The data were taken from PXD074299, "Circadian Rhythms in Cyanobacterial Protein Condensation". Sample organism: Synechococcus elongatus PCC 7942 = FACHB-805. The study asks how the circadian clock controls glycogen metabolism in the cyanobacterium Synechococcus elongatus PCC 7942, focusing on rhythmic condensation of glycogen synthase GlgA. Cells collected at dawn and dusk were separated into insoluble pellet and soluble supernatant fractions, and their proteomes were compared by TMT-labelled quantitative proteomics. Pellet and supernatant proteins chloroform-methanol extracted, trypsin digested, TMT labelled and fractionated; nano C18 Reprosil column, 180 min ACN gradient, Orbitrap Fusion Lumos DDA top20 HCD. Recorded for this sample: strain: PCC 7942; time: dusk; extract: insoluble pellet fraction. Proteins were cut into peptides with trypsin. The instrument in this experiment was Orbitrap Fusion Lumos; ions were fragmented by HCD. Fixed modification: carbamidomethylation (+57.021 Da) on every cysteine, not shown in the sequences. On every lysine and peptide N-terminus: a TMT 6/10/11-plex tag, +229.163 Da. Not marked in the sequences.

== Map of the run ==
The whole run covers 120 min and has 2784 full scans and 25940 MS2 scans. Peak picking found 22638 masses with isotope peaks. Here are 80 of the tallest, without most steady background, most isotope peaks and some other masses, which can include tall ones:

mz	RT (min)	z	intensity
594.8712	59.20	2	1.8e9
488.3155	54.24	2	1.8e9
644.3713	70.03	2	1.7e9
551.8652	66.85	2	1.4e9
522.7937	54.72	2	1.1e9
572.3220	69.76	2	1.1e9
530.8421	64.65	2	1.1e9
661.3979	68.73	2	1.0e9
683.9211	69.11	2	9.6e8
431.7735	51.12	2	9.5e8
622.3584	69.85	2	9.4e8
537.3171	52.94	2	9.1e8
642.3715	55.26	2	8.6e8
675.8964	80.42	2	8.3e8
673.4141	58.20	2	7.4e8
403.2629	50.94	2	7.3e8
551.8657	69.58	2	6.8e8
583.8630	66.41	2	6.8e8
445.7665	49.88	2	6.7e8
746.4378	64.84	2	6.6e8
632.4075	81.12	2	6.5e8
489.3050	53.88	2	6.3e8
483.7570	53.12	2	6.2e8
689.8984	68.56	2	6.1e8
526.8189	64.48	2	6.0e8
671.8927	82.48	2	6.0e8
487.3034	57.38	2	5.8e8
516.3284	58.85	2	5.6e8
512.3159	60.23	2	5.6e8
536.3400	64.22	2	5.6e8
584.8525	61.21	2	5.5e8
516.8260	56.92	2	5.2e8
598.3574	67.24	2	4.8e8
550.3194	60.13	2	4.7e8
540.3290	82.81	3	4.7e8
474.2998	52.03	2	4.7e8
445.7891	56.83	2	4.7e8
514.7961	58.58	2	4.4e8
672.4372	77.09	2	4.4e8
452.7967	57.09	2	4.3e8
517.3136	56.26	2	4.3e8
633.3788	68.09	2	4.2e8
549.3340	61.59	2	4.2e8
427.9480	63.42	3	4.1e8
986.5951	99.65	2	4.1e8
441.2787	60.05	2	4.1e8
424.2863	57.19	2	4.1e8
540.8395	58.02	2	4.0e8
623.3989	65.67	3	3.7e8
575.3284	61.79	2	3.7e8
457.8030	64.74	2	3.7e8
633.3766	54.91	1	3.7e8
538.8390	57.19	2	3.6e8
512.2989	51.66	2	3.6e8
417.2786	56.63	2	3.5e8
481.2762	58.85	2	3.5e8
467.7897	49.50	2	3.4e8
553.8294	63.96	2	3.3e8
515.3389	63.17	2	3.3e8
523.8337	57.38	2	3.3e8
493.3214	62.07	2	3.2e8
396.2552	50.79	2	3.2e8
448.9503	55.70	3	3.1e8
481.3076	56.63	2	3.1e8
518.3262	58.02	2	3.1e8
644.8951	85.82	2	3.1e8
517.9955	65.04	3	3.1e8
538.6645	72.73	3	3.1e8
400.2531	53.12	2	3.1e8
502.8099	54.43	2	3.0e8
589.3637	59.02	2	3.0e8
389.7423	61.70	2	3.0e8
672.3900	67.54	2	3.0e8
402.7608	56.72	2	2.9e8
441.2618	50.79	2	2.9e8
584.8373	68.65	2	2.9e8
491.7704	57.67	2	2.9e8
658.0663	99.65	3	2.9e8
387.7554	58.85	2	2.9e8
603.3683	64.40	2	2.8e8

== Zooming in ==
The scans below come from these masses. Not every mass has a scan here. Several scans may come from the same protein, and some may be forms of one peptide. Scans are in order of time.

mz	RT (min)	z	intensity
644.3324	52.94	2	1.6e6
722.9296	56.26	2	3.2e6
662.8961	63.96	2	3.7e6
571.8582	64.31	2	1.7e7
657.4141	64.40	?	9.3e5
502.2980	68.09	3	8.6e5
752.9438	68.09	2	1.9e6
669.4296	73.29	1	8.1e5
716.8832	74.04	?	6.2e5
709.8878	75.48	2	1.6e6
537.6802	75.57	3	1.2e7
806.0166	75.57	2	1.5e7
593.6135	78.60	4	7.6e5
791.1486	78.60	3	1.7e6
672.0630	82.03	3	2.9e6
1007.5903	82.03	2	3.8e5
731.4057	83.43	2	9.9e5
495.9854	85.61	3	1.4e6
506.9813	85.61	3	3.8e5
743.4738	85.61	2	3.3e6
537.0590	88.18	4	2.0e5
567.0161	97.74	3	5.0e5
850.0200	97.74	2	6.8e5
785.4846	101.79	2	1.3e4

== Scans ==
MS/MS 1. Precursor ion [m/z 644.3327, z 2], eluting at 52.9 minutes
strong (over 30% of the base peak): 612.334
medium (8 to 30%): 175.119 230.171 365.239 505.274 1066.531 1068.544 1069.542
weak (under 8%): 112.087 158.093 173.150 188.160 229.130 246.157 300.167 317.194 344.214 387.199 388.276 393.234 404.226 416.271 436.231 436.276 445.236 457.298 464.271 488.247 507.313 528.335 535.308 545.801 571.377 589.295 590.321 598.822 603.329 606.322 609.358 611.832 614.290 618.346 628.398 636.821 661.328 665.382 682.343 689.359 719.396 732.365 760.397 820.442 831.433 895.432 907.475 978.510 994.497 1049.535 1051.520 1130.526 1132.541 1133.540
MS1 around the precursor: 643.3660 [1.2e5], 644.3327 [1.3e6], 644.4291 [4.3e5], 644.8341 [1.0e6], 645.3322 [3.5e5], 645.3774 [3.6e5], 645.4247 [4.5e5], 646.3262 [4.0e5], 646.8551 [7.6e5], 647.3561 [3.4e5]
Matched peaks:
175.119 → y1 +R
246.157 → y2 +A
317.194 → y3 +A
404.226 → y4 +S
505.274 → y5 +T
606.322 → y6 +T
895.432 → y9 +AAM(+15.99)
393.234 → b1 +Y
464.271 → b2 +A
535.308 → b3 +A
682.343 → b4 +M(+15.99)
158.093 → y1-NH3
229.130 → y2-NH3
300.167 → y3-NH3
387.199 → y4-NH3
488.247 → y5-NH3
589.295 → y6-NH3
689.359 → y7-CH4SO
760.397 → y8-CH4SO
831.433 → y9-CH4SO
618.346 → b4-CH4SO
719.396 → b5-CH4SO
820.442 → b6-CH4SO
907.475 → b7-CH4SO
978.510 → b8-CH4SO
1049.535 → b9-CH4SO
365.239 → a1
436.276 → a2
507.313 → a3
612.334 → p-CH4SO(2+)
112.087 → immonium R-NH3
230.171 → tag ion
Top hit: YAAM(+15.99)TTSAAR
Match confidence: firm

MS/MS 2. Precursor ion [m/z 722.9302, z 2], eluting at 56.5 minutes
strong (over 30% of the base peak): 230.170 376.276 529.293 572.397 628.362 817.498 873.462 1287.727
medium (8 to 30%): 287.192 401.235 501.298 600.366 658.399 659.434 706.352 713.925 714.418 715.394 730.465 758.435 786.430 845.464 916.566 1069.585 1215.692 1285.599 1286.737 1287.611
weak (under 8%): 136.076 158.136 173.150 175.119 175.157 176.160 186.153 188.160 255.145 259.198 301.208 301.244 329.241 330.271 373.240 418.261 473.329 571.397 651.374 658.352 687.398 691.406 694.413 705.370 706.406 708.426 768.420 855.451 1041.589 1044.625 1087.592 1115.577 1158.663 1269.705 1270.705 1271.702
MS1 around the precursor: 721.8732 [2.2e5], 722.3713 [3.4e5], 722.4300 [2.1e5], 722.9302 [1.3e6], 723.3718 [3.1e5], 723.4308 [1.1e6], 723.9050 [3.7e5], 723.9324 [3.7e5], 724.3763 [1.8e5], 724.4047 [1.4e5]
Matched peaks:
376.276 → y1 +K
572.397 → y3 +PV
659.434 → y4 +S
730.465 → y5 +A
817.498 → y6 +S
916.566 → y7 +V
1044.625 → y8 +Q
1158.663 → y9 +N
287.192 → b1 +G
401.235 → b2 +N
529.293 → b3 +Q
628.362 → b4 +V
715.394 → b5 +S
786.430 → b6 +A
873.462 → b7 +S
1069.585 → b9 +PV
768.420 → b6-H2O
855.451 → b7-H2O
259.198 → a1
373.240 → a2
501.298 → a3
600.366 → a4
687.398 → a5
758.435 → a6
845.464 → a7
1041.589 → a9
713.925 → p-H2O(2+)
714.418 → p-NH3(2+)
230.170 → tag ion
Top hit: GNQVSASPVK
Match confidence: firm

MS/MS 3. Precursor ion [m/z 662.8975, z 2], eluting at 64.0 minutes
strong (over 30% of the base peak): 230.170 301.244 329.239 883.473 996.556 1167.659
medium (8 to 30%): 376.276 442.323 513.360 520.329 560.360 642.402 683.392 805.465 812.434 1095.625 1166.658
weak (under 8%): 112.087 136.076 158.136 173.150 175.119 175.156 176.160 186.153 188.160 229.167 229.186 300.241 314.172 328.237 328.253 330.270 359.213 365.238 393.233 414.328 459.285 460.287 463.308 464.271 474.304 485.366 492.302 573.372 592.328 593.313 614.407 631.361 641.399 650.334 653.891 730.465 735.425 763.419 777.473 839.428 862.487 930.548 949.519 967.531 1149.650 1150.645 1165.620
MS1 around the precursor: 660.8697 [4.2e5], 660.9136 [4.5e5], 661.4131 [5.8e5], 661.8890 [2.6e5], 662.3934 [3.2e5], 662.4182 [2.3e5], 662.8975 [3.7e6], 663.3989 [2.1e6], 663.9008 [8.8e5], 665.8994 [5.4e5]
Matched peaks:
376.276 → y1 +K
463.308 → y2 +S
520.329 → y3 +G
683.392 → y4 +Y
812.434 → y5 +E
883.473 → y6 +A
996.556 → y7 +I
329.239 → b1 +V
442.323 → b2 +I
513.360 → b3 +A
642.402 → b4 +E
805.465 → b5 +Y
862.487 → b6 +G
949.519 → b7 +S
301.244 → a1
414.328 → a2
485.366 → a3
614.407 → a4
777.473 → a5
653.891 → p-H2O(2+)
314.172 → internal IAE
136.076 → immonium Y
230.170 → tag ion
Top hit: VIAEYGSK
Match confidence: firm

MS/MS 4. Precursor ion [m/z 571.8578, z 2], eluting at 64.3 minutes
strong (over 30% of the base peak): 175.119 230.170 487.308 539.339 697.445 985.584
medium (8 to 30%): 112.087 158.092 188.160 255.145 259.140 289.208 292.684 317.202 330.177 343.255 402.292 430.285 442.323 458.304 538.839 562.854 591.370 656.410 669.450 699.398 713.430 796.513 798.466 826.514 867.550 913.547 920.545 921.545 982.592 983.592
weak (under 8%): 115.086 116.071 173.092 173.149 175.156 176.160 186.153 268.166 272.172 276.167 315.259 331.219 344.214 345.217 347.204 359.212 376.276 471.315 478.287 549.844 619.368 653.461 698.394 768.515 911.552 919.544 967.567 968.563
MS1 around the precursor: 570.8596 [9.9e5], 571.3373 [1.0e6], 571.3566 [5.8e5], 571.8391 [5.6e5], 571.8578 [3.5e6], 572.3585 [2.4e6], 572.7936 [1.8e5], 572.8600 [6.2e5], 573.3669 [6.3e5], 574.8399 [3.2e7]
Matched peaks:
175.119 → y1 +R
276.167 → y2 +T
347.204 → y3 +A
656.410 → y6 +PIV
713.430 → y7 +G
826.514 → y8 +L
317.202 → b1 +S
430.285 → b2 +L
487.308 → b3 +G
697.445 → b5 +PI
796.513 → b6 +V
867.550 → b7 +A
158.092 → y1-NH3
259.140 → y2-NH3
330.177 → y3-NH3
289.208 → a1
402.292 → a2
669.450 → a5
768.515 → a6
562.854 → p-H2O(2+)
268.166 → internal LGP
112.087 → immonium R-NH3
230.170 → tag ion
Top hit: SLGPIVATR
Match confidence: firm

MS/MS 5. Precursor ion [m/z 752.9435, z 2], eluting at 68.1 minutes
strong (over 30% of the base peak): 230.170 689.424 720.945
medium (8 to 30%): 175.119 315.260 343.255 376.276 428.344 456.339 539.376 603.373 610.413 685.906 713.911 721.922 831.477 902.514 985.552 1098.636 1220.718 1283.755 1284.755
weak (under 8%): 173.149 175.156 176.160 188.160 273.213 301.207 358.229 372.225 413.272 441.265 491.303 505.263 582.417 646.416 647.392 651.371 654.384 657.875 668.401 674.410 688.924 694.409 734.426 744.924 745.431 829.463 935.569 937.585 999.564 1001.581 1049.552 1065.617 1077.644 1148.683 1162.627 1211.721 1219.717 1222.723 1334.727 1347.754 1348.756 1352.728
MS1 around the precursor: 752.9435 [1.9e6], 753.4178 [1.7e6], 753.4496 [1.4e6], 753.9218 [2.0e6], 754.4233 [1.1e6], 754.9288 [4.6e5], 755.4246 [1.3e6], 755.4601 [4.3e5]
Matched peaks:
376.276 → y1 +K
491.303 → y2 +D
647.392 → y4 +GV
734.426 → y5 +S
831.477 → y6 +P
902.514 → y7 +A
1049.552 → y8 +M(+15.99)
1162.627 → y9 +L
343.255 → b1 +L
456.339 → b2 +L
603.373 → b3 +M(+15.99)
674.410 → b4 +A
985.552 → y8-CH4SO
1098.636 → y9-CH4SO
539.376 → b3-CH4SO
610.413 → b4-CH4SO
1065.617 → b9-CH4SO
315.260 → a1
428.344 → a2
646.416 → a4
720.945 → p-CH4SO(2+)
230.170 → tag ion
Top hit: LLM(+15.99)APSGVDK
Match confidence: firm

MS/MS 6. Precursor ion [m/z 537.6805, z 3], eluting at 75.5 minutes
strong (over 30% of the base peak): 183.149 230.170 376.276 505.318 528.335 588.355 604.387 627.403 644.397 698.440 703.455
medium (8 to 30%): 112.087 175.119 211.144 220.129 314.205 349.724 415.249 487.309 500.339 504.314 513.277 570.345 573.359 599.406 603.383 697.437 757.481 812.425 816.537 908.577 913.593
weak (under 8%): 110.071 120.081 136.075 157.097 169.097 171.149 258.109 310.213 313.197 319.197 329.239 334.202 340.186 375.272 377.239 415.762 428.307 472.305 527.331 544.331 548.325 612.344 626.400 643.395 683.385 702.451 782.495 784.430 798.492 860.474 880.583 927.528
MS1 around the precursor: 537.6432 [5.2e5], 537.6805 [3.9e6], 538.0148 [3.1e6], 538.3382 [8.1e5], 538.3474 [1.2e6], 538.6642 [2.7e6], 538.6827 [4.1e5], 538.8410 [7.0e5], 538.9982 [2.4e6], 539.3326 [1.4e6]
Matched peaks:
376.276 → y1 +K
505.318 → y2 +E
604.387 → y3 +V
703.455 → y4 +V
816.537 → y5 +I
913.593 → y6 +P
415.249 → b2 +AN
528.335 → b3 +L
627.403 → b4 +V
698.440 → b5 +A
908.577 → b7 +PI
487.309 → y2-H2O
500.339 → a3
599.406 → a4
880.583 → a7
169.097 → internal AP
183.149 → internal PI-CO
211.144 → internal PI
310.213 → internal PIV
230.170 → tag ion
Top hit: ANLVAPIVVEK
Match confidence: firm

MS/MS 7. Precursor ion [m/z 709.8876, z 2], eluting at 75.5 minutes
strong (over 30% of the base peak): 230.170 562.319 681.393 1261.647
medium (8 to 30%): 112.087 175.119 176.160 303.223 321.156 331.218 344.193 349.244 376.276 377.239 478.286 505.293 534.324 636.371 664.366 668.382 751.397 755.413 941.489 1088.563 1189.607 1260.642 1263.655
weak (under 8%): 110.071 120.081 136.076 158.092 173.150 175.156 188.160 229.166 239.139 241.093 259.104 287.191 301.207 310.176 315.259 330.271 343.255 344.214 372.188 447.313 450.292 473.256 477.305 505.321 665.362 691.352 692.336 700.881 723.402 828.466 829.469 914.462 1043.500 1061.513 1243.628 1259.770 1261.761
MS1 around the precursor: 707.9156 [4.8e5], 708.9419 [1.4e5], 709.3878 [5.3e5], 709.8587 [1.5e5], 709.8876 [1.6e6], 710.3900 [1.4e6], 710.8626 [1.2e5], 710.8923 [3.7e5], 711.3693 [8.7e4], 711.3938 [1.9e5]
Matched peaks:
376.276 → y1 +K
505.321 → y2 +E
668.382 → y3 +Y
755.413 → y4 +S
941.489 → y5 +W
1088.563 → y6 +F
331.218 → b1 +T
478.286 → b2 +F
664.366 → b3 +W
751.397 → b4 +S
914.462 → b5 +Y
1043.500 → b6 +E
303.223 → a1
450.292 → a2
636.371 → a3
723.402 → a4
700.881 → p-H2O(2+)
120.081 → immonium F
136.076 → immonium Y
230.170 → tag ion
665.362 → b3 iso1
Top hit: TFWSYEK
Match confidence: firm

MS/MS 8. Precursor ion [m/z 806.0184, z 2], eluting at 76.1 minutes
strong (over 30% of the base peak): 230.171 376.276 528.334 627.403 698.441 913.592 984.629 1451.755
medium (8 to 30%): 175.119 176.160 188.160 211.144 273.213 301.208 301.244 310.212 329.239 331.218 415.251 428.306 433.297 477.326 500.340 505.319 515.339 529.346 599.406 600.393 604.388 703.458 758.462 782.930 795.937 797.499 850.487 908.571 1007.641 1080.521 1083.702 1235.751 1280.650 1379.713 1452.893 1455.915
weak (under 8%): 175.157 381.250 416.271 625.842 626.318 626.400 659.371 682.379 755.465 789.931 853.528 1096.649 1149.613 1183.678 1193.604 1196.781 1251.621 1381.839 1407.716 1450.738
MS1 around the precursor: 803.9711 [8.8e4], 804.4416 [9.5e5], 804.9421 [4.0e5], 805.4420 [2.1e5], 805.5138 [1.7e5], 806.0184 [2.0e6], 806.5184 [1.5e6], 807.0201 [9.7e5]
Same neutral mass as scan 6, in a different charge state. The peaks in common include scan 6's b4, b5, b7, y1, y2, y3, y4 and y6.
Matched peaks:
376.276 → y1 +K
505.319 → y2 +E
604.388 → y3 +V
703.458 → y4 +V
913.592 → y6 +PI
984.629 → y7 +A
1083.702 → y8 +V
1196.781 → y9 +L
301.208 → b1 +A
415.251 → b2 +N
528.334 → b3 +L
627.403 → b4 +V
698.441 → b5 +A
908.571 → b7 +PI
1007.641 → b8 +V
1235.751 → b10 +VE
273.213 → a1
500.340 → a3
599.406 → a4
797.499 → p-NH3(2+)
211.144 → internal PI
310.212 → internal PIV
381.250 → internal LVAP
230.171 → tag ion
529.346 → b3 iso1
Top hit: ANLVAPIVVEK
Match confidence: firm

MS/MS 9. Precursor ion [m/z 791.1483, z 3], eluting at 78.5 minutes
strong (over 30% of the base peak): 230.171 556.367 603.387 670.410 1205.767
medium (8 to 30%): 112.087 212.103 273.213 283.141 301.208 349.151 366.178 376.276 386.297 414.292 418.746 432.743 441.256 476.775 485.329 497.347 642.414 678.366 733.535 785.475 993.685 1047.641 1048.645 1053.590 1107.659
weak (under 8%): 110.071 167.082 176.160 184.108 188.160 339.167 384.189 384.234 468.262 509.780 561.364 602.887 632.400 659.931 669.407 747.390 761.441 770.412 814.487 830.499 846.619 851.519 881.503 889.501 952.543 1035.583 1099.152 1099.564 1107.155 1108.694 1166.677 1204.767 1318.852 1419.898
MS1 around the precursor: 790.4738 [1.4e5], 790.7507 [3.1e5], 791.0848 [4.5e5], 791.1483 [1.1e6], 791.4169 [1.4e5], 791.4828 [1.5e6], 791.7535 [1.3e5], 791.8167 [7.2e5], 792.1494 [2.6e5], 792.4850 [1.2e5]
Matched peaks:
376.276 → y1 +K
733.535 → y2 +K
846.619 → y3 +L
993.685 → y4 +F
497.347 → y4(2+)
1205.767 → y6 +PD
603.387 → y6(2+)
1318.852 → y7 +I
659.931 → y7(2+)
1419.898 → y8 +T
851.519 → y11(2+) +PNA
301.208 → b1 +A
414.292 → b2 +I
485.329 → b3 +A
556.367 → b4 +A
670.410 → b5 +N
881.503 → b7 +PN
952.543 → b8 +A
1053.590 → b9 +T
1166.677 → b10 +I
1035.583 → b9-H2O
273.213 → a1
386.297 → a2
642.414 → a5
785.475 → p-NH3(3+)
184.108 → internal NP-CO
212.103 → internal NP
283.141 → internal ANP
384.189 → internal PNAT
830.499 → internal PDFLK
230.171 → tag ion
Top hit: AIAANPNATIPDFLKK
Match confidence: firm

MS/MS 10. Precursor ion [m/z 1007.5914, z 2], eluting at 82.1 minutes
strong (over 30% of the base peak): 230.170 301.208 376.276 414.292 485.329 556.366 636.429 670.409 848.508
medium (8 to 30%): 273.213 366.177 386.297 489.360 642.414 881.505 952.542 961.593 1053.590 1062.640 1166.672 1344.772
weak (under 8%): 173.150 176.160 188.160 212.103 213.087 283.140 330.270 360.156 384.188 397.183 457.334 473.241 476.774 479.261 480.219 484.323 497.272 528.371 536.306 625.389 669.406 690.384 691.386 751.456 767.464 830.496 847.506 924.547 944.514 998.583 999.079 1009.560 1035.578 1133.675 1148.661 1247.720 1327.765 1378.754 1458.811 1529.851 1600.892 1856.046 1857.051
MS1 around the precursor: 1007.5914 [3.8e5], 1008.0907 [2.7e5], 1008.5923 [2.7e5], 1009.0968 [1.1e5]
Against scan 9, the neutral mass is about 357.25 Da lighter. Recurring here: that scan's b3, b4, b5, b7, b8, b9, b10 and y1. Shifted by that mass: that scan's y3 to 489.360 (y2 here), y4 to 636.429 (y3 here), y6 to 848.508 (y5 here), y7 to 961.593 (y6 here), y8 to 1062.640 (y7 here).
Matched peaks:
376.276 → y1 +K
489.360 → y2 +L
636.429 → y3 +F
751.456 → y4 +D
848.508 → y5 +P
961.593 → y6 +I
1062.640 → y7 +T
1133.675 → y8 +A
1247.720 → y9 +N
1344.772 → y10 +P
1458.811 → y11 +N
1529.851 → y12 +A
1600.892 → y13 +A
301.208 → b1 +A
414.292 → b2 +I
485.329 → b3 +A
556.366 → b4 +A
670.409 → b5 +N
767.464 → b6 +P
881.505 → b7 +N
952.542 → b8 +A
1053.590 → b9 +T
1166.672 → b10 +I
1378.754 → b12 +PD
830.496 → y5-H2O
1035.578 → b9-H2O
1148.661 → b10-H2O
273.213 → a1
386.297 → a2
457.334 → a3
528.371 → a4
642.414 → a5
924.547 → a8
998.583 → p-H2O(2+)
999.079 → p-NH3(2+)
212.103 → internal NP
213.087 → internal PD
283.140 → internal ANP
360.156 → internal PDF
384.188 → internal PNAT
397.183 → internal ANPN
473.241 → internal IPDF
497.272 → internal PNATI
230.170 → tag ion
Top hit: AIAANPNATIPDFLK
Match confidence: firm

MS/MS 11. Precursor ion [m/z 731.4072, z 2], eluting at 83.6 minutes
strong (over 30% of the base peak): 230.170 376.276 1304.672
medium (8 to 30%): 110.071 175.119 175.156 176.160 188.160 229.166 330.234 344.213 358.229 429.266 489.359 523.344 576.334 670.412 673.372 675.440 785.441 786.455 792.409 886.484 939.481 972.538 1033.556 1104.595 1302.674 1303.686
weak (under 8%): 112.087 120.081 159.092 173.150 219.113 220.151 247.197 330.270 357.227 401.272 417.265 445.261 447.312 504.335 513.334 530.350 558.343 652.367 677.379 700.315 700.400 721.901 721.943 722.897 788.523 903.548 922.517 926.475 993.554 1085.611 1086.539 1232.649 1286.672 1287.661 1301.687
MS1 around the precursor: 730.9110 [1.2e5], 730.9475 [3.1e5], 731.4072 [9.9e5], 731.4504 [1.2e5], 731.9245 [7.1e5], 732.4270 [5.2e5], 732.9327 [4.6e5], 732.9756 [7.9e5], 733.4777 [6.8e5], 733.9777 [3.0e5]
Matched peaks:
376.276 → y1 +K
523.344 → y2 +F
670.412 → y3 +F
785.441 → y4 +D
886.484 → y5 +T
1033.556 → y6 +F
1104.595 → y7 +A
358.229 → b1 +Q
429.266 → b2 +A
576.334 → b3 +F
677.379 → b4 +T
792.409 → b5 +D
939.481 → b6 +F
1086.539 → b7 +F
330.234 → a1
401.272 → a2
722.897 → p-NH3(2+)
120.081 → immonium F
230.170 → tag ion
Top hit: QAFTDFFK
Match confidence: firm

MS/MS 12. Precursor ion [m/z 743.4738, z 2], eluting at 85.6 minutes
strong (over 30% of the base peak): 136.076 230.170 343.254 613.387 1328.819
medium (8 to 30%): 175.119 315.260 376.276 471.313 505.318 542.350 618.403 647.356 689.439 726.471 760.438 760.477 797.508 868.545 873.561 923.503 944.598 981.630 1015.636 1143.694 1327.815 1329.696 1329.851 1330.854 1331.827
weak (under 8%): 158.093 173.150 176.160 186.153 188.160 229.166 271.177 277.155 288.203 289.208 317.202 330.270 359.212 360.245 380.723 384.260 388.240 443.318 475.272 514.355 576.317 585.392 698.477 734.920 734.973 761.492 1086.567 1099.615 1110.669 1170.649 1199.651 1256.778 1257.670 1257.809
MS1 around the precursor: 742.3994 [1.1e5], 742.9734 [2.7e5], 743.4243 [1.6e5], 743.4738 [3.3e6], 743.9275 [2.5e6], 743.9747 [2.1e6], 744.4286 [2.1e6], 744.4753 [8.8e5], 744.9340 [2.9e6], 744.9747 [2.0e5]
Matched peaks:
376.276 → y1 +K
505.318 → y2 +E
618.403 → y3 +L
689.439 → y4 +A
760.477 → y5 +A
873.561 → y6 +I
944.598 → y7 +A
1015.636 → y8 +A
1143.694 → y9 +Q
343.254 → b1 +L
471.313 → b2 +Q
542.350 → b3 +A
613.387 → b4 +A
726.471 → b5 +I
797.508 → b6 +A
868.545 → b7 +A
981.630 → b8 +L
1110.669 → b9 +E
315.260 → a1
443.318 → a2
514.355 → a3
585.392 → a4
698.477 → a5
230.170 → tag ion
761.492 → y5 iso1
Top hit: LQAAIAALEK
Match confidence: firm

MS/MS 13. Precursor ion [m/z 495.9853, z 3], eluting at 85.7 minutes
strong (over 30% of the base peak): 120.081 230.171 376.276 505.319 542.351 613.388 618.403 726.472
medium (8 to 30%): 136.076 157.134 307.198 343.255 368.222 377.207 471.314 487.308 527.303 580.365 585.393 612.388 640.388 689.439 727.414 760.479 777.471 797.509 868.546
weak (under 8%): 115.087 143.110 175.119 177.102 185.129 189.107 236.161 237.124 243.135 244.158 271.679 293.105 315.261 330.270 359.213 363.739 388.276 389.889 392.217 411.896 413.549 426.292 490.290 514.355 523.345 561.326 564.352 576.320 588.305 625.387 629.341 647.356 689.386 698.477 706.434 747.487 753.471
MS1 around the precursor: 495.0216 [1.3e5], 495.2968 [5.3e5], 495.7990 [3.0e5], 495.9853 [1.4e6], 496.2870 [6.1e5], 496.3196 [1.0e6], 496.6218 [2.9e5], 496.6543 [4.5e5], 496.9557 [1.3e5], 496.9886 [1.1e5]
Same neutral mass as scan 12, in a different charge state and at about the same time. Shared peaks include scan 12's b5, b6, b7, y1, y2, y3, y4 and y5.
Matched peaks:
376.276 → y1 +K
505.319 → y2 +E
618.403 → y3 +L
689.439 → y4 +A
760.479 → y5 +A
343.255 → b1 +L
471.314 → b2 +Q
542.351 → b3 +A
613.388 → b4 +A
726.472 → b5 +I
797.509 → b6 +A
868.546 → b7 +A
487.308 → y2-H2O
244.158 → y2-H2O(2+)
315.261 → a1
514.355 → a3
585.393 → a4
698.477 → a5
157.134 → internal AI-CO
185.129 → internal AI
243.135 → internal LE
230.171 → tag ion
Top hit: LQAAIAALEK
Match confidence: firm

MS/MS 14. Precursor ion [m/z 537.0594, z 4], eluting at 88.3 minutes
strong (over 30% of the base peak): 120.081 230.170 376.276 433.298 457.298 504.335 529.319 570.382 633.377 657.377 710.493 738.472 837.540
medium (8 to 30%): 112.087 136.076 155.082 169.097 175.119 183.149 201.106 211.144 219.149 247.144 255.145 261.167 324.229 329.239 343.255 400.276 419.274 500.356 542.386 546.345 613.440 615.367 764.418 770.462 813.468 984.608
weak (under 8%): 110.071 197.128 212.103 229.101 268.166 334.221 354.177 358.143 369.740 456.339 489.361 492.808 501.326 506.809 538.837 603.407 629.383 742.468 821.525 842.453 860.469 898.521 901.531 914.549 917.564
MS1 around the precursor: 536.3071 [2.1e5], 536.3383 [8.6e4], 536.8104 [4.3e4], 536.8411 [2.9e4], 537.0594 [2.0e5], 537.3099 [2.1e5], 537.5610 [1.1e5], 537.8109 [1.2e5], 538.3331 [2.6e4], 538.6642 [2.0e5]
Matched peaks:
376.276 → y1 +K
433.298 → y2 +G
504.335 → y3 +A
633.377 → y4 +E
764.418 → y5 +M
343.255 → b1 +L
457.298 → b2 +N
570.382 → b3 +I
738.472 → b5 +PA
837.540 → b6 +V
984.608 → b7 +F
615.367 → y4-H2O
542.386 → a3
155.082 → internal GP
169.097 → internal PA
183.149 → internal IP-CO
201.106 → internal PM-CO
211.144 → internal IP
212.103 → internal GGP
219.149 → internal VF-CO
229.101 → internal PM
247.144 → internal VF
268.166 → internal PAV
358.143 → internal PME
120.081 → immonium F
230.170 → tag ion
Top hit: LNIPAVFVSGGPMEAGK
Match confidence: firm
Another precursor seems to contribute: GLEQLQPLLLVR/3 at m/z 536.67, with y1 175.119, b2 400.276, y4 500.356, b3 529.319, y5 613.440, b4 657.377, y6 710.493, b5 770.462, b6 898.521

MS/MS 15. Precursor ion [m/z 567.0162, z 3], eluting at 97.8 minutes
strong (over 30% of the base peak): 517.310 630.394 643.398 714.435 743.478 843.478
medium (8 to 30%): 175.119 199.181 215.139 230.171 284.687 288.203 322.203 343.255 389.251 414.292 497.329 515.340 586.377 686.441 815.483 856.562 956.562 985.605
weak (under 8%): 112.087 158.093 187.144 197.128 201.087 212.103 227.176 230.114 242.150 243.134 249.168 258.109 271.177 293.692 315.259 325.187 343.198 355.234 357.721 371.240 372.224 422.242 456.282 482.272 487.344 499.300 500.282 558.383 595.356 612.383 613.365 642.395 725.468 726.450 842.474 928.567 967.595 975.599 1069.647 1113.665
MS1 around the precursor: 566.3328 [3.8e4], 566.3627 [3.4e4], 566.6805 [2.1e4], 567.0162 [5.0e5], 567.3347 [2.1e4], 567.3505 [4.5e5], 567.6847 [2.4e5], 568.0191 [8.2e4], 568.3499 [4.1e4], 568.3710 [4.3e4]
Matched peaks:
175.119 → y1 +R
288.203 → y2 +L
389.251 → y3 +T
517.310 → y4 +Q
630.394 → y5 +L
743.478 → y6 +L
856.562 → y7 +L
985.605 → y8 +E
1113.665 → y10 +GA
343.255 → b1 +L
414.292 → b2 +A
515.340 → b3 +T
586.377 → b4 +A
643.398 → b5 +G
714.435 → b6 +A
843.478 → b7 +E
956.562 → b8 +L
1069.647 → b9 +L
158.093 → y1-NH3
271.177 → y2-NH3
371.240 → y3-H2O
372.224 → y3-NH3
499.300 → y4-H2O
500.282 → y4-NH3
612.383 → y5-H2O
613.365 → y5-NH3
725.468 → y6-H2O
726.450 → y6-NH3
967.595 → y8-H2O
497.329 → b3-H2O
315.259 → a1
487.344 → a3
558.383 → a4
686.441 → a6
815.483 → a7
928.567 → a8
187.144 → internal TL-CO
197.128 → internal TL-H2O
199.181 → internal LL-CO
201.087 → internal AE
212.103 → internal QT-H2O
215.139 → internal TL
227.176 → internal LL
230.114 → internal QT
242.150 → internal LQ
243.134 → internal EL
258.109 → internal GAE
325.187 → internal LQT-H2O
343.198 → internal LQT
355.234 → internal LLQ
456.282 → internal LLQT
112.087 → immonium R-NH3
230.171 → tag ion
Top hit: LATAGAELLLQTLR
Match confidence: firm

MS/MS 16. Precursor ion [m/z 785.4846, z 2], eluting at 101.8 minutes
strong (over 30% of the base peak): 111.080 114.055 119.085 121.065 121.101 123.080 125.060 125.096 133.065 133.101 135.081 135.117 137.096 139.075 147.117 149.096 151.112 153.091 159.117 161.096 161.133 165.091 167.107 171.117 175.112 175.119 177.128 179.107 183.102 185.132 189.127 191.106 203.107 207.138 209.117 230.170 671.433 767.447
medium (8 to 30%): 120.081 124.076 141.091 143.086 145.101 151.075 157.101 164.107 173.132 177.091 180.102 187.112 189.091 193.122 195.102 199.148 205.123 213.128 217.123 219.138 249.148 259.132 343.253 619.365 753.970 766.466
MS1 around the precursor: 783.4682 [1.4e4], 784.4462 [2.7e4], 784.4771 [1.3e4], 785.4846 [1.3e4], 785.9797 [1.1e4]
Matched peaks: no assignments
Top hit: no reliable match

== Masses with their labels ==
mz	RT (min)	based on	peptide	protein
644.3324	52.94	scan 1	YAAM(+15.99)TTSAAR	ilvD
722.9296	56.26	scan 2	GNQVSASPVK	fmt
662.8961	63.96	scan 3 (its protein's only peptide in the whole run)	VIAEYGSK	DUF4435 domain-containing protein (Q31RV7) (rests on one peptide)
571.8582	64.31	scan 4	SLGPIVATR	fmt
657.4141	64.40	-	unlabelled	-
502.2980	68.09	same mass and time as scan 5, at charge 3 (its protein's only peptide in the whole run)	LLM(+15.99)APSGVDK	mtnB (rests on one peptide)
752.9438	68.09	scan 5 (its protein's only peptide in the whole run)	LLM(+15.99)APSGVDK	mtnB (rests on one peptide)
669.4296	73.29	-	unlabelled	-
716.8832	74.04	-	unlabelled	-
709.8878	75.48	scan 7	TFWSYEK	Elongator protein 3/MiaB/NifB (Q31MR8)
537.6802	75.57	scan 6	ANLVAPIVVEK	Methyl-accepting chemotaxis sensory transducer with phytochrome sensor (Q31PY1)
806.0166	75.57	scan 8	ANLVAPIVVEK	Methyl-accepting chemotaxis sensory transducer with phytochrome sensor (Q31PY1)
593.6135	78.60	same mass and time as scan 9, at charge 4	AIAANPNATIPDFLKK	Uncharacterized protein (Q31NS2)
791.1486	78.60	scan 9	AIAANPNATIPDFLKK	Uncharacterized protein (Q31NS2)
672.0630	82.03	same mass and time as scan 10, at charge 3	AIAANPNATIPDFLK	Uncharacterized protein (Q31NS2)
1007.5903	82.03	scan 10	AIAANPNATIPDFLK	Uncharacterized protein (Q31NS2)
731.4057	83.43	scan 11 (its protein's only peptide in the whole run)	QAFTDFFK	DUF4062 domain-containing protein (Q31PW6) (rests on one peptide)
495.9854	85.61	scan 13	LQAAIAALEK	Methyl-accepting chemotaxis sensory transducer with phytochrome sensor (Q31PY1)
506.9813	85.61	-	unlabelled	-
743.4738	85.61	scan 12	LQAAIAALEK	Methyl-accepting chemotaxis sensory transducer with phytochrome sensor (Q31PY1)
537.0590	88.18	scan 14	LNIPAVFVSGGPMEAGK	ilvD
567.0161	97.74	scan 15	LATAGAELLLQTLR	fmt
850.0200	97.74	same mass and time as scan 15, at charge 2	LATAGAELLLQTLR	fmt
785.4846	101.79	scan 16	unlabelled	-

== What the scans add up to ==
- Scans 1 and 14: 2 peptides of Dihydroxy-acid dehydratase (ilvD, Q31QL1). These scans cover residues 136-152 and 597-606 of its 619 residues.
- Scans 2, 4 and 15: 3 peptides of Methionyl-tRNA formyltransferase (fmt, Q31LC9). These scans cover residues 41-50, 170-183 and 283-291 of its 327 residues.
- Scans 6, 8, 12 and 13: 2 peptides of Methyl-accepting chemotaxis sensory transducer with phytochrome sensor (Synpcc7942_0858, Q31PY1). These scans cover residues 139-148 and 484-494 of its 1406 residues.
- Scans 9 and 10: 2 peptides of Uncharacterized protein (Synpcc7942_1267, Q31NS2). These scans cover residues 162-177 of its 259 residues.